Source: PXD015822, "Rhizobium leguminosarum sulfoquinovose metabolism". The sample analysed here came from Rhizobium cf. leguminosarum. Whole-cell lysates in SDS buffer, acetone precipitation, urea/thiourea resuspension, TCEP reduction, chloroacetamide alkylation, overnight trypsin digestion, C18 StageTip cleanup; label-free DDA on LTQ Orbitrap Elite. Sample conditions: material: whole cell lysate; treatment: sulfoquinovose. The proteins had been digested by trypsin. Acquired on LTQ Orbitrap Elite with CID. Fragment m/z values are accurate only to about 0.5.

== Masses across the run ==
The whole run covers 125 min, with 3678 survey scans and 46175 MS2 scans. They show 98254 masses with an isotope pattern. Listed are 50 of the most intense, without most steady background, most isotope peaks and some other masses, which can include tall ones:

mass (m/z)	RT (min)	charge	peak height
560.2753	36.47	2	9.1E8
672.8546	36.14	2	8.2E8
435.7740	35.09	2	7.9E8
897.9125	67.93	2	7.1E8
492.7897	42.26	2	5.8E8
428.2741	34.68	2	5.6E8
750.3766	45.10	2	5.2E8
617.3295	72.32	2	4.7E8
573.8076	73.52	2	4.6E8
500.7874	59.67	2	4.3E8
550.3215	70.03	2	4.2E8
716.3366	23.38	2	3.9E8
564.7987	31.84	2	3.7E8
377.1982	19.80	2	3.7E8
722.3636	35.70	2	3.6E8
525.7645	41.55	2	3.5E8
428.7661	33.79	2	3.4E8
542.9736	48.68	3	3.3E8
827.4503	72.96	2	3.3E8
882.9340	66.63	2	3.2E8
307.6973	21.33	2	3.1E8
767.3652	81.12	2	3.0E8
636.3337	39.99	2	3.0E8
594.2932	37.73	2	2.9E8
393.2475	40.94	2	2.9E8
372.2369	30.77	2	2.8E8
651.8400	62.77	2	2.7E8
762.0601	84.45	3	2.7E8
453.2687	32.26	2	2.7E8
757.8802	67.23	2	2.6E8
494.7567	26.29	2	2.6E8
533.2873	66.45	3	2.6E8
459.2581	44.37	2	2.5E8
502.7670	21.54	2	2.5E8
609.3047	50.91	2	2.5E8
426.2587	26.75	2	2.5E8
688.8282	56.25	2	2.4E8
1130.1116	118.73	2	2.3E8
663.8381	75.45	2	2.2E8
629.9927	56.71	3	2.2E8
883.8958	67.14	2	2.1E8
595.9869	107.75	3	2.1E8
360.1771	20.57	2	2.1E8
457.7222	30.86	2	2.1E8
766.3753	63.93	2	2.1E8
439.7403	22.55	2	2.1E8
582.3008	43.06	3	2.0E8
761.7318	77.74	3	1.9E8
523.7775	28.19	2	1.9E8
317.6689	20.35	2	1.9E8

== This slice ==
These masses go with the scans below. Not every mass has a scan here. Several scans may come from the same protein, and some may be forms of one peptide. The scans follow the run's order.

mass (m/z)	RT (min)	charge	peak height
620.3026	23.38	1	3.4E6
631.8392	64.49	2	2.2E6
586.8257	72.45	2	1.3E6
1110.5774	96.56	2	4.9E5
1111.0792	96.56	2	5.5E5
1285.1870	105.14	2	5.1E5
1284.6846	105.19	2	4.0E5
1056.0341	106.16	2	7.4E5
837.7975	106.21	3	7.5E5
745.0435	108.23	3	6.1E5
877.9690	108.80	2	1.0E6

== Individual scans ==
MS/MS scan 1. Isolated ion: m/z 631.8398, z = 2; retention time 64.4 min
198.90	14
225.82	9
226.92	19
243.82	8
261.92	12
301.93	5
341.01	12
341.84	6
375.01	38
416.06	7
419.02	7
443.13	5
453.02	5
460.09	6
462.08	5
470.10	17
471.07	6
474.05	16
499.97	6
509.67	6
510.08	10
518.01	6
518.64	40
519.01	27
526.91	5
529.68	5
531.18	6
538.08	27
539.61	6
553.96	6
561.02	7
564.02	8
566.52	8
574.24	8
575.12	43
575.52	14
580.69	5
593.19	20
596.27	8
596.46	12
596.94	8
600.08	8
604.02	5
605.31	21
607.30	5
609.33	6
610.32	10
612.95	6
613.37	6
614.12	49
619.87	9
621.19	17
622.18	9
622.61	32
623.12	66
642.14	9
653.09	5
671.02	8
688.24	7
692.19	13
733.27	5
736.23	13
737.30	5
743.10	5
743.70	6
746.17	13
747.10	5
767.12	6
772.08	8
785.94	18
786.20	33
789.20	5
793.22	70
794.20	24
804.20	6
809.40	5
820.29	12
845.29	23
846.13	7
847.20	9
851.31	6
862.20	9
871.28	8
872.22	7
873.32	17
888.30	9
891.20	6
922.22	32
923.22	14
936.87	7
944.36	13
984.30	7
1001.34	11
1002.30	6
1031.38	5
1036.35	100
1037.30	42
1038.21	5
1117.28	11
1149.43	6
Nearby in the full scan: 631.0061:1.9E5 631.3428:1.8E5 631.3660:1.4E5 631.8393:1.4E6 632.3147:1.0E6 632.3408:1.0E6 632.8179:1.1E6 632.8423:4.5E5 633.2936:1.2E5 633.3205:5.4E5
Interpreted peaks: {"261.92": "y2", "375.01": "y3", "474.05": "y4", "621.19": "y5", "736.23": "y6", "793.22": "y7", "922.22": "y8", "1036.35": "y9", "518.64": "y9²⁺", "1149.43": "y10", "575.12": "y10²⁺", "226.92": "b2", "341.01": "b3", "470.10": "b4", "642.14": "b6", "789.20": "b7", "888.30": "b8", "1001.34": "b9", "453.02": "b4-NH3", "510.08": "b5-NH3", "772.08": "b7-NH3", "871.28": "b8-NH3", "984.30": "b9-NH3", "198.90": "a2", "623.12": "parent-H2O²⁺", "471.07": "b4 13C", "737.30": "y6 13C", "794.20": "y7 13C", "923.22": "y8 13C", "1002.30": "b9 13C", "1037.30": "y9 13C"}
Best hit: ILNEGDFVLSR
Match confidence: 99%
Other contenders: n/a

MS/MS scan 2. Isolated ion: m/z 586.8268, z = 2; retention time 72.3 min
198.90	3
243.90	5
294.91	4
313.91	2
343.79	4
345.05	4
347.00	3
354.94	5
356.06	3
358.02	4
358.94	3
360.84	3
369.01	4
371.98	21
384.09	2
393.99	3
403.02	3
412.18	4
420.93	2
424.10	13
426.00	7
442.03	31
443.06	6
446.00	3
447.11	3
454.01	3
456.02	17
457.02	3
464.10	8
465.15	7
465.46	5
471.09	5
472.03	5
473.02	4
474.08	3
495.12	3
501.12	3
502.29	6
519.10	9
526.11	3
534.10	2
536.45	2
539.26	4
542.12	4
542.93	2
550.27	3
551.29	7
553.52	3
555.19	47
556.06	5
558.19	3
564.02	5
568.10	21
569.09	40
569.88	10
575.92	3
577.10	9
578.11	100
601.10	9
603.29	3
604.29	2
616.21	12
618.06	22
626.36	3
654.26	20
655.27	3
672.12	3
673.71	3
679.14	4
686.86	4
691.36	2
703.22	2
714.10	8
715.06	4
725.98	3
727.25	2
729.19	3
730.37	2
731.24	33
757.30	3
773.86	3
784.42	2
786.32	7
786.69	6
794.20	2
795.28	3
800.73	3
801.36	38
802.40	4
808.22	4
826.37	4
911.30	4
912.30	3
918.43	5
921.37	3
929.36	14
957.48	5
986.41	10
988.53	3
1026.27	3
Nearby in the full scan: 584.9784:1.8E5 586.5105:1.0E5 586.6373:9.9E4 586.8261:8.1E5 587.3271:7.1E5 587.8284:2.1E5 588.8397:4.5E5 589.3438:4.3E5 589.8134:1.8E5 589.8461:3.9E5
Interpreted peaks: {"345.05": "y3", "442.03": "y4", "555.19": "y5", "654.26": "y6", "801.36": "y7", "986.41": "y9", "371.98": "b3", "519.10": "b4", "618.06": "b5", "731.24": "b6", "424.10": "y4-H2O", "354.94": "b3-NH3", "501.12": "b4-H2O", "601.10": "b5-NH3", "929.36": "y8 or b8", "578.11": "parent-H2O²⁺", "443.06": "y4 13C", "556.06": "y5 13C", "655.27": "y6 13C", "802.40": "y7 13C"}
Best hit: WGQFVIPTPK
Match confidence: 99%
Other contenders: n/a

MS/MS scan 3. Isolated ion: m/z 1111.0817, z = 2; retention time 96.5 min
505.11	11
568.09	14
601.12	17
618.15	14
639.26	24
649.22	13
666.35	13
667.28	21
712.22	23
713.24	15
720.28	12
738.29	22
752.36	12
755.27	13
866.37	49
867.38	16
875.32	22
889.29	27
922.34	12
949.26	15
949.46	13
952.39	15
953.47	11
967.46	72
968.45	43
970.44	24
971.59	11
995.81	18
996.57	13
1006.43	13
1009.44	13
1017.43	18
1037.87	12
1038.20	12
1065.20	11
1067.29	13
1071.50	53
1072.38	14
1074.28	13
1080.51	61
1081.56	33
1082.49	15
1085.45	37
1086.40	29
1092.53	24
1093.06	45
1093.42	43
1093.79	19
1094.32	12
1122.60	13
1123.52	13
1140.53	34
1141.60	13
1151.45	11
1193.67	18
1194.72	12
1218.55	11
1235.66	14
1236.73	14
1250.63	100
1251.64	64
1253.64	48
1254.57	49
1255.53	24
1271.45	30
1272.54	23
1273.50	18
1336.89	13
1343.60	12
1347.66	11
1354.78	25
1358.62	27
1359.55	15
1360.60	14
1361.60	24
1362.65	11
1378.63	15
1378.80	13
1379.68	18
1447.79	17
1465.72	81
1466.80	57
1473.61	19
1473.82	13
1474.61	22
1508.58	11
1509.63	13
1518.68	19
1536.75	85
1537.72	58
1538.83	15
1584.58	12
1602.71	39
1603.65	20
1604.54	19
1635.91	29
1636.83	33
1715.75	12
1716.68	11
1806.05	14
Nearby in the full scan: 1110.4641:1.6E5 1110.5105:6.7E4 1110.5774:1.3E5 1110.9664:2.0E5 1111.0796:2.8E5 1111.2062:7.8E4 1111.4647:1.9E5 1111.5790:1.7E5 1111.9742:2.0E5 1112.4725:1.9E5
Interpreted peaks: {"639.26": "y5", "752.36": "y6", "866.37": "y7", "967.46": "y8", "1080.51": "y9", "1193.67": "y10", "1250.63": "y11", "1378.63": "y12", "1465.72": "y13", "1536.75": "y14", "1635.91": "y15", "1806.05": "y17", "755.27": "b9", "970.44": "b11", "1140.53": "b13", "1253.64": "b14", "1354.78": "b15", "949.46": "y8-H2O", "666.35": "b8-H2O", "667.28": "b8-NH3", "738.29": "b9-NH3", "952.39": "b11-H2O", "1009.44": "b12-H2O", "1122.60": "b13-H2O", "1123.52": "b13-NH3", "1235.66": "b14-H2O", "867.38": "y7 13C", "968.45": "y8 13C", "971.59": "b11 13C", "1081.56": "y9 13C", "1141.60": "b13 13C", "1194.72": "y10 13C", "1236.73": "b14-H2O 13C", "1251.64": "y11 13C", "1466.80": "y13 13C", "1537.72": "y14 13C", "1636.83": "y15 13C"}
Best hit: GNATAGLVASQGLLTNLDDYVK at M+1
Match confidence: 99%
Other contenders: n/a

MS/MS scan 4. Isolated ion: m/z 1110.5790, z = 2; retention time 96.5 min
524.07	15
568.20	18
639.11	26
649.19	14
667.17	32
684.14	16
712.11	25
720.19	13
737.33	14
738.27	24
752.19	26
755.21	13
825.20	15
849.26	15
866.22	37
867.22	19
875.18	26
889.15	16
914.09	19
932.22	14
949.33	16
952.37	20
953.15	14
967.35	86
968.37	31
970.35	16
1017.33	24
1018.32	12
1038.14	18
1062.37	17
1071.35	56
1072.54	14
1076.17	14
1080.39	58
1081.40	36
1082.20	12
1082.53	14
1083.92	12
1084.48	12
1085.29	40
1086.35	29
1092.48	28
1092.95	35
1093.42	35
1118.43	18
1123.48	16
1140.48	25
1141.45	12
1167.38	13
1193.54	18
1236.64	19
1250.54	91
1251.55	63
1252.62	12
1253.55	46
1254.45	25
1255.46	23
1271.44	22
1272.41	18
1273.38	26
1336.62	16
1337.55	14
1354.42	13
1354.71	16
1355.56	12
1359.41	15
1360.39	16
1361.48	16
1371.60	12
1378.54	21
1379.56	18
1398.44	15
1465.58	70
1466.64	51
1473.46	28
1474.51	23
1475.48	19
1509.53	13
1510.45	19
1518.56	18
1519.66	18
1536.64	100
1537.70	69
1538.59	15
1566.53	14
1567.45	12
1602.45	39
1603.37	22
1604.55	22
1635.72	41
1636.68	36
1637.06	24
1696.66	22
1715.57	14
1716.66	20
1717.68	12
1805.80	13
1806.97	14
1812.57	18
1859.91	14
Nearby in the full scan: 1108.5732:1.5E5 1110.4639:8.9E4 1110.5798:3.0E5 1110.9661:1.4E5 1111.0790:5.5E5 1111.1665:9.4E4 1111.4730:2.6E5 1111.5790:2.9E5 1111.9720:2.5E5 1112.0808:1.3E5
Interpreted peaks: {"524.07": "y4", "639.11": "y5", "752.19": "y6", "866.22": "y7", "967.35": "y8", "1080.39": "y9", "1193.54": "y10", "1250.54": "y11", "1378.54": "y12", "1465.58": "y13", "1536.64": "y14", "1635.72": "y15", "1805.80": "y17", "684.14": "b8", "755.21": "b9", "970.35": "b11", "1140.48": "b13", "1253.55": "b14", "1354.71": "b15", "1696.66": "b18", "849.26": "y7-NH3", "949.33": "y8-H2O", "1062.37": "y9-H2O", "568.20": "b7-NH3", "667.17": "b8-NH3", "737.33": "b9-H2O", "738.27": "b9-NH3", "825.20": "b10-NH3", "952.37": "b11-H2O", "1123.48": "b13-NH3", "1336.62": "b15-H2O", "867.22": "y7 13C", "968.37": "y8 13C", "1081.40": "y9 13C", "1141.45": "b13 13C", "1251.55": "y11 13C", "1254.45": "b14 13C", "1355.56": "b15 13C", "1379.56": "y12 13C", "1466.64": "y13 13C", "1537.70": "y14 13C", "1636.68": "y15 13C", "1806.97": "y17 13C"}
Best hit: GNATAGLVASQGLLTNLDDYVK
Match confidence: 99%
Other contenders: n/a

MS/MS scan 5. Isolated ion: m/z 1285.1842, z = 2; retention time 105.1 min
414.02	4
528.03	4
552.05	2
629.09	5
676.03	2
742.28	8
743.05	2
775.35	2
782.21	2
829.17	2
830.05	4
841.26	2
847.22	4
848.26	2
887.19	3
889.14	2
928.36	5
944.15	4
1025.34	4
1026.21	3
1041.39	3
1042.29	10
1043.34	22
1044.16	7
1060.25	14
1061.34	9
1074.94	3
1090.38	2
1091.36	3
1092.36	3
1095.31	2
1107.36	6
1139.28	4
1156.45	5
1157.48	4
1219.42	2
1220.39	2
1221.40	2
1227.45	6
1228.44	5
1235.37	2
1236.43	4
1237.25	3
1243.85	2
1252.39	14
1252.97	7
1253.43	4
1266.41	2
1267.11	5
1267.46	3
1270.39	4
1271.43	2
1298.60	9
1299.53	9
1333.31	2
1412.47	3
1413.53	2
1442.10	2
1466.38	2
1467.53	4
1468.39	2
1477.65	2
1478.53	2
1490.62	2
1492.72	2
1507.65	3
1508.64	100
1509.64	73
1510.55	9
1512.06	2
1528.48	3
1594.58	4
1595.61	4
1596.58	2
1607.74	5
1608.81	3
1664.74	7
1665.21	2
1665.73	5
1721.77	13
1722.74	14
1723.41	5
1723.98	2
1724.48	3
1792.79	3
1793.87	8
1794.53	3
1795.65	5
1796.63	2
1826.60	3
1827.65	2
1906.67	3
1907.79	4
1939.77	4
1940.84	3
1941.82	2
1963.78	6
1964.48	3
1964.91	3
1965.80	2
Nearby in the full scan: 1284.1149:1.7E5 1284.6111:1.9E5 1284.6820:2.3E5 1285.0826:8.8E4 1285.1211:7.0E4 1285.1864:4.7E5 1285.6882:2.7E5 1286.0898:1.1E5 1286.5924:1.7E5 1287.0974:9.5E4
Interpreted peaks: {"414.02": "y4", "528.03": "y5", "629.09": "y6", "742.28": "y7", "841.26": "y8", "928.36": "y9", "1041.39": "y10", "1156.45": "y11", "1227.45": "y12", "1298.60": "y13", "1508.64": "y15", "1607.74": "y16", "1664.74": "y17", "1721.77": "y18", "1792.79": "y19", "847.22": "b8", "1060.25": "b11", "1270.39": "b13", "1412.47": "b15", "1939.77": "b20", "1490.62": "y15-H2O", "829.17": "b8-H2O", "887.19": "b9-NH3", "944.15": "b10-NH3", "1042.29": "b11-H2O", "1043.34": "b11-NH3", "1252.39": "b13-H2O", "848.26": "b8 13C", "1044.16": "b11-NH3 13C", "1061.34": "b11 13C", "1228.44": "y12 13C", "1271.43": "b13 13C", "1413.53": "b15 13C", "1509.64": "y15 13C", "1608.81": "y16 13C", "1722.74": "y18 13C", "1940.84": "b20 13C"}
Best hit: YQAELGNAGGVPIAADLSVITNPIGK at M+1
Match confidence: 95%
Other contenders: n/a

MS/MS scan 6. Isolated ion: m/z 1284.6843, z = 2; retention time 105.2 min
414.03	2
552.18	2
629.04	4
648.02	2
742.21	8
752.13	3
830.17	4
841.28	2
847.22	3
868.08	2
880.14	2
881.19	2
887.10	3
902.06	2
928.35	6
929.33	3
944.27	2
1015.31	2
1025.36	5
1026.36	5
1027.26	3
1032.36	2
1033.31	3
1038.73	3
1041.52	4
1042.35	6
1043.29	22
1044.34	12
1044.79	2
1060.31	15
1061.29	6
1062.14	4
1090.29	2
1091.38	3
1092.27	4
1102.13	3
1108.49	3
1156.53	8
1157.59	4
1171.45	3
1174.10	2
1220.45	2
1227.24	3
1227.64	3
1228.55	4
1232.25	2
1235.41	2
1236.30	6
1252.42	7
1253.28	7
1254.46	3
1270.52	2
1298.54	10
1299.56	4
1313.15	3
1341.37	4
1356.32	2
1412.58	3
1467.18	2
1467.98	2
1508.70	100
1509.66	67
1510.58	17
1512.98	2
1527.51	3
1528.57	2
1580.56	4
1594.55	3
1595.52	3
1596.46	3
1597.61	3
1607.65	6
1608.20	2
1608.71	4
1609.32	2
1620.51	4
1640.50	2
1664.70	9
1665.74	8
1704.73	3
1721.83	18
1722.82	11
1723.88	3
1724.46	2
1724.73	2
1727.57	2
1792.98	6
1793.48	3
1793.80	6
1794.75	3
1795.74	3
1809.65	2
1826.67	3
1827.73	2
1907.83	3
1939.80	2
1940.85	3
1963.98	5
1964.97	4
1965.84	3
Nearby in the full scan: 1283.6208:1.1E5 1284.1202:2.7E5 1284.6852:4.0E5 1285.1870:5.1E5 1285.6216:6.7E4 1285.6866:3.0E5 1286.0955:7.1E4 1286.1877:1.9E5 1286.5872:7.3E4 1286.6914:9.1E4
Interpreted peaks: {"414.03": "y4", "742.21": "y7", "841.28": "y8", "928.35": "y9", "1041.52": "y10", "1156.53": "y11", "1227.64": "y12", "1298.54": "y13", "1508.70": "y15", "1664.70": "y17", "1721.83": "y18", "1963.98": "y21", "847.22": "b8", "1060.31": "b11", "1270.52": "b13", "1412.58": "b15", "1527.51": "b16", "1826.67": "b19", "1939.80": "b20", "1704.73": "y18-NH3", "830.17": "b8-NH3", "944.27": "b10-NH3", "1042.35": "b11-H2O", "1043.29": "b11-NH3", "1252.42": "b13-H2O", "1809.65": "b19-NH3", "1032.36": "a11", "929.33": "y9 13C", "1044.34": "b11-NH3 13C", "1061.29": "b11 13C", "1157.59": "y11 13C", "1253.28": "b13-H2O 13C", "1299.56": "y13 13C", "1509.66": "y15 13C", "1528.57": "b16 13C", "1665.74": "y17 13C", "1722.82": "y18 13C", "1827.73": "b19 13C", "1940.85": "b20 13C", "1964.97": "y21 13C"}
Best hit: YQAELGNAGGVPIAADLSVITNPIGK
Match confidence: 99%
Other contenders: n/a

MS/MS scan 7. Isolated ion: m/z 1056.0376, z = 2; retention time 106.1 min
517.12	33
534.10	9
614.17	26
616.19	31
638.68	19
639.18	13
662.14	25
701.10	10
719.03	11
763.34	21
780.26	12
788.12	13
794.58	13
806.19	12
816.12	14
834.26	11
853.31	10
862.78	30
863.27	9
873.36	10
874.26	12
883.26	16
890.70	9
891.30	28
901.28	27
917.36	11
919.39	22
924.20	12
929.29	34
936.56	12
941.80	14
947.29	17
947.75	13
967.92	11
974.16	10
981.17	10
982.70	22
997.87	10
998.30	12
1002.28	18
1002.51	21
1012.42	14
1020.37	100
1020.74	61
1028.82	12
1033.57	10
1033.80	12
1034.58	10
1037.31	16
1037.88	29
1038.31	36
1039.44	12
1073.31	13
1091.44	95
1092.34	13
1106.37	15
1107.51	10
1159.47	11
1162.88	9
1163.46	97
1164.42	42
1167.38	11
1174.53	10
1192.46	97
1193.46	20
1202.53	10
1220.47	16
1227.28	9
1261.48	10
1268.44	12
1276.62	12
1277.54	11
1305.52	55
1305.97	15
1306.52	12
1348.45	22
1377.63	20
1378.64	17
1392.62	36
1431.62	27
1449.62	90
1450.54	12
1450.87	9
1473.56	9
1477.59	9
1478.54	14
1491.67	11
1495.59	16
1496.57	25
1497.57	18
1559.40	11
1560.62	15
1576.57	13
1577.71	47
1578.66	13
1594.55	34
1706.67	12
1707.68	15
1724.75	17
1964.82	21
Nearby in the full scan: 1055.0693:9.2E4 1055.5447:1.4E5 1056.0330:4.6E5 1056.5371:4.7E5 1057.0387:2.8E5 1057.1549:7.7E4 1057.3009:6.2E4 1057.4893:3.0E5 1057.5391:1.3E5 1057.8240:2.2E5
Interpreted peaks: {"517.12": "y4", "616.19": "y5", "763.34": "y6", "891.30": "y7", "1091.44": "y9", "1192.46": "y10", "1305.52": "y11", "1392.62": "y12", "1449.62": "y13", "1577.71": "y14", "1724.75": "y15", "862.78": "y15²⁺", "534.10": "b5", "662.14": "b6", "806.19": "b8", "1220.47": "b12", "1348.45": "b13", "1495.59": "b14", "1594.55": "b15", "1964.82": "b18", "873.36": "y7-H2O", "1431.62": "y13-H2O", "1560.62": "y14-NH3", "1707.68": "y15-NH3", "701.10": "b7-H2O", "788.12": "b8-H2O", "901.28": "b9-H2O", "1477.59": "b14-H2O", "1478.54": "b14-NH3", "1576.57": "b15-H2O", "1706.67": "b16-NH3", "919.39": "b9 or y16²⁺", "1002.28": "b10-H2O or y8-H2O", "1020.37": "y8 or b10", "1092.34": "y9 13C", "1193.46": "y10 13C", "1450.54": "y13 13C", "1578.66": "y14 13C"}
Best hit: DTGLFQGSLTAEQFVEQIK
Match confidence: 99%
Other contenders: n/a

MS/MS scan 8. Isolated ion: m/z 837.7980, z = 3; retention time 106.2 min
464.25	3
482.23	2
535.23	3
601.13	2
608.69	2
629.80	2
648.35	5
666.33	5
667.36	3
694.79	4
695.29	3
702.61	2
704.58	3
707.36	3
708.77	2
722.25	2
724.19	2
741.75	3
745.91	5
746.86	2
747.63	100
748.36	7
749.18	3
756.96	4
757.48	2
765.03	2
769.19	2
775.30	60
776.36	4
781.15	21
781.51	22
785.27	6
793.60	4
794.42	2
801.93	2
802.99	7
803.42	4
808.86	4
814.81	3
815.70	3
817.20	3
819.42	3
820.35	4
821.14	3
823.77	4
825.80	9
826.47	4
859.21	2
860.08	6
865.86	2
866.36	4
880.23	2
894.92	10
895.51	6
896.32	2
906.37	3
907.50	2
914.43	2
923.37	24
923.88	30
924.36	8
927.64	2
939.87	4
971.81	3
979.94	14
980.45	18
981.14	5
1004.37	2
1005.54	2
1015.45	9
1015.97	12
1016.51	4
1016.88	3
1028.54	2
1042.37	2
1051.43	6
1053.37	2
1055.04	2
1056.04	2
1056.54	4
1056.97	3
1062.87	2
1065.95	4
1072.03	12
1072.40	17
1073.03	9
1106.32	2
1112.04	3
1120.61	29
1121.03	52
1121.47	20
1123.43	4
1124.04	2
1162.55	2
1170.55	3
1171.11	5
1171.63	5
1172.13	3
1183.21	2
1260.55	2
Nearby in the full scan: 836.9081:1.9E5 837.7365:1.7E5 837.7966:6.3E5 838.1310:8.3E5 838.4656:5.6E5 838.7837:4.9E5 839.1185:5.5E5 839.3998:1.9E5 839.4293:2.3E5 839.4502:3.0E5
Interpreted peaks: {"894.92": "y17²⁺", "923.88": "y18²⁺", "980.45": "y19²⁺", "1072.40": "y21²⁺", "1121.03": "y22²⁺", "747.63": "y22³⁺", "781.51": "y23³⁺", "666.33": "b7", "775.30": "y23-H2O³⁺", "1015.45": "y20²⁺ or b21²⁺"}
Best hit: GLTPLALGAIDTSGQHLLASLAYTK
Match confidence: 99%
Other contenders: n/a

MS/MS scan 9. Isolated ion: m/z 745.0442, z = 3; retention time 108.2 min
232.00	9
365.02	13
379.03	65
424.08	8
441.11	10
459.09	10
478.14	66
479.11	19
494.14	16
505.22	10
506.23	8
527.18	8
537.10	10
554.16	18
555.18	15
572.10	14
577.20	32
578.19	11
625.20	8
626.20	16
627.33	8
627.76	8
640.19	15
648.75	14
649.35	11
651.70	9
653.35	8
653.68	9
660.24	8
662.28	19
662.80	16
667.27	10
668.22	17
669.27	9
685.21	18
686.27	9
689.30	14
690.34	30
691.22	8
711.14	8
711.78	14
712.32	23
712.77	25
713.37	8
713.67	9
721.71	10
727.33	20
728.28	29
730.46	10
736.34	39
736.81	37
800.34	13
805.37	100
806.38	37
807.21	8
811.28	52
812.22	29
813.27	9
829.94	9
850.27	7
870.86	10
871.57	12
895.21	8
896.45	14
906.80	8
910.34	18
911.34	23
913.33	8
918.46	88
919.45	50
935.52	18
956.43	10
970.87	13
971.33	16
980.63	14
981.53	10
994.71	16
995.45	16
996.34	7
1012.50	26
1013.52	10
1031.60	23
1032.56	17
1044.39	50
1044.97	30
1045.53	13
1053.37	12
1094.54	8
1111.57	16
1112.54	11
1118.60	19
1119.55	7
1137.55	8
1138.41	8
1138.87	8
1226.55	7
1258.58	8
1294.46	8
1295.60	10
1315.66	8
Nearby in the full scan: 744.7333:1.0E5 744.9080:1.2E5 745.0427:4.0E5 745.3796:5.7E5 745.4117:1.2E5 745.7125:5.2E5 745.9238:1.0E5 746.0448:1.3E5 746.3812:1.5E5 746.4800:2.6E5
Interpreted peaks: {"494.14": "y4", "625.20": "y5", "811.28": "y7", "910.34": "y8", "1053.37": "y18²⁺", "1137.55": "b11", "662.28": "b12²⁺", "805.37": "b15²⁺", "970.87": "b18²⁺", "1044.39": "b19²⁺", "812.22": "y7 13C"}
Best hit: AGLKPPTTLEEWVADMEAFK
Match confidence: 85%
Other contenders: n/a

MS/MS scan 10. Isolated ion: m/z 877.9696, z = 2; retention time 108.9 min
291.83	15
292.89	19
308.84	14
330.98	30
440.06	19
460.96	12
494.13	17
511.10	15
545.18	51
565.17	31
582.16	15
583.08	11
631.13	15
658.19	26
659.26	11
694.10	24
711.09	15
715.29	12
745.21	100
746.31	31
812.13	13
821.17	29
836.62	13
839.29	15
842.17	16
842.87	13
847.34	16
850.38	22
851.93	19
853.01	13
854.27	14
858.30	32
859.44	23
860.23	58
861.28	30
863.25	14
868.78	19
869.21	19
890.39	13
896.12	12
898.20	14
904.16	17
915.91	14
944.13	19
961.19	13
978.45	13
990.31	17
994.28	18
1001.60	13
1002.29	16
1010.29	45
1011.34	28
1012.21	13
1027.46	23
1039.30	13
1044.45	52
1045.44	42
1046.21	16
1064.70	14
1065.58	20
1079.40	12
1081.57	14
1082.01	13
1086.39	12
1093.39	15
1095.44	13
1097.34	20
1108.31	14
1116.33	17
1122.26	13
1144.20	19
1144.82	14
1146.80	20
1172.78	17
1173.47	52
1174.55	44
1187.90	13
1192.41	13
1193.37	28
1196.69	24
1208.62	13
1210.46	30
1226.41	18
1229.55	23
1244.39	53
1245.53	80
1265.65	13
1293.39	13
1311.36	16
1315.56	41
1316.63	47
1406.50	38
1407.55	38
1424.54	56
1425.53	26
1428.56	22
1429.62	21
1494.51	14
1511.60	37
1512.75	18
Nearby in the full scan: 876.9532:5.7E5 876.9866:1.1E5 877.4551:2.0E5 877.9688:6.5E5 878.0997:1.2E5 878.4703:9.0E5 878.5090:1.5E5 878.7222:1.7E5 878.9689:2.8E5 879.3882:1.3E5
Interpreted peaks: {"330.98": "y3", "545.18": "y5", "745.21": "y7", "858.30": "y8", "1044.45": "y9", "1173.47": "y10", "1244.39": "y11", "1315.56": "y12", "1428.56": "y13", "440.06": "b4", "511.10": "b5", "582.16": "b6", "711.09": "b7", "1010.29": "b9", "1097.34": "b10", "1210.46": "b11", "1424.54": "b13", "1511.60": "b14", "494.13": "b5-NH3", "565.17": "b6-NH3", "694.10": "b7-NH3", "1079.40": "b10-H2O", "1192.41": "b11-H2O", "1193.37": "b11-NH3", "1293.39": "b12-H2O", "1407.55": "b13-NH3", "658.19": "y6 or y12²⁺", "868.78": "parent-H2O²⁺", "746.31": "y7 13C", "1011.34": "b9 13C", "1045.44": "y9 13C", "1174.55": "y10 13C", "1425.53": "b13 13C", "1429.62": "y13 13C", "1512.75": "b14 13C"}
Best hit: NPDLAAEWISLTLSPK
Match confidence: 99%
Other contenders: n/a

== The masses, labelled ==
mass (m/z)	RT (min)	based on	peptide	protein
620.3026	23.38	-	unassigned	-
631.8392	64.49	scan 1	ILNEGDFVLSR	Extracellular solute-binding protein (A0A6P0AZK8)
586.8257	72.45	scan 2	WGQFVIPTPK	Extracellular solute-binding protein (A0A6P0AZK8)
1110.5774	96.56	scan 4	GNATAGLVASQGLLTNLDDYVK	Extracellular solute-binding protein (A0A6P0AZK8)
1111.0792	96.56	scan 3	GNATAGLVASQGLLTNLDDYVK at M+1	Extracellular solute-binding protein (A0A6P0AZK8)
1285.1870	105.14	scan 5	YQAELGNAGGVPIAADLSVITNPIGK at M+1	Extracellular solute-binding protein (A0A6P0AZK8)
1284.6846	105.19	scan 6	YQAELGNAGGVPIAADLSVITNPIGK	Extracellular solute-binding protein (A0A6P0AZK8)
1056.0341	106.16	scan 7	DTGLFQGSLTAEQFVEQIK	Extracellular solute-binding protein (A0A6P0AZK8)
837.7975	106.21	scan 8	GLTPLALGAIDTSGQHLLASLAYTK	Extracellular solute-binding protein (A0A6P0AZK8)
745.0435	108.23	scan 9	AGLKPPTTLEEWVADMEAFK	Extracellular solute-binding protein (A0A6P0AZK8)
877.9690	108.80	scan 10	NPDLAAEWISLTLSPK	Extracellular solute-binding protein (A0A6P0AZK8)

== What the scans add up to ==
- Scans 1, 2, 3, 4, 5, 6, 7, 8, 9 and 10: 8 peptides of Extracellular solute-binding protein (GR204_02245, A0A6P0AZK8, Rhizobium leguminosarum). These scans cover residues 92-113, 120-130, 164-183, 186-210, 290-299, 317-358 and 392-410 of its 420 residues.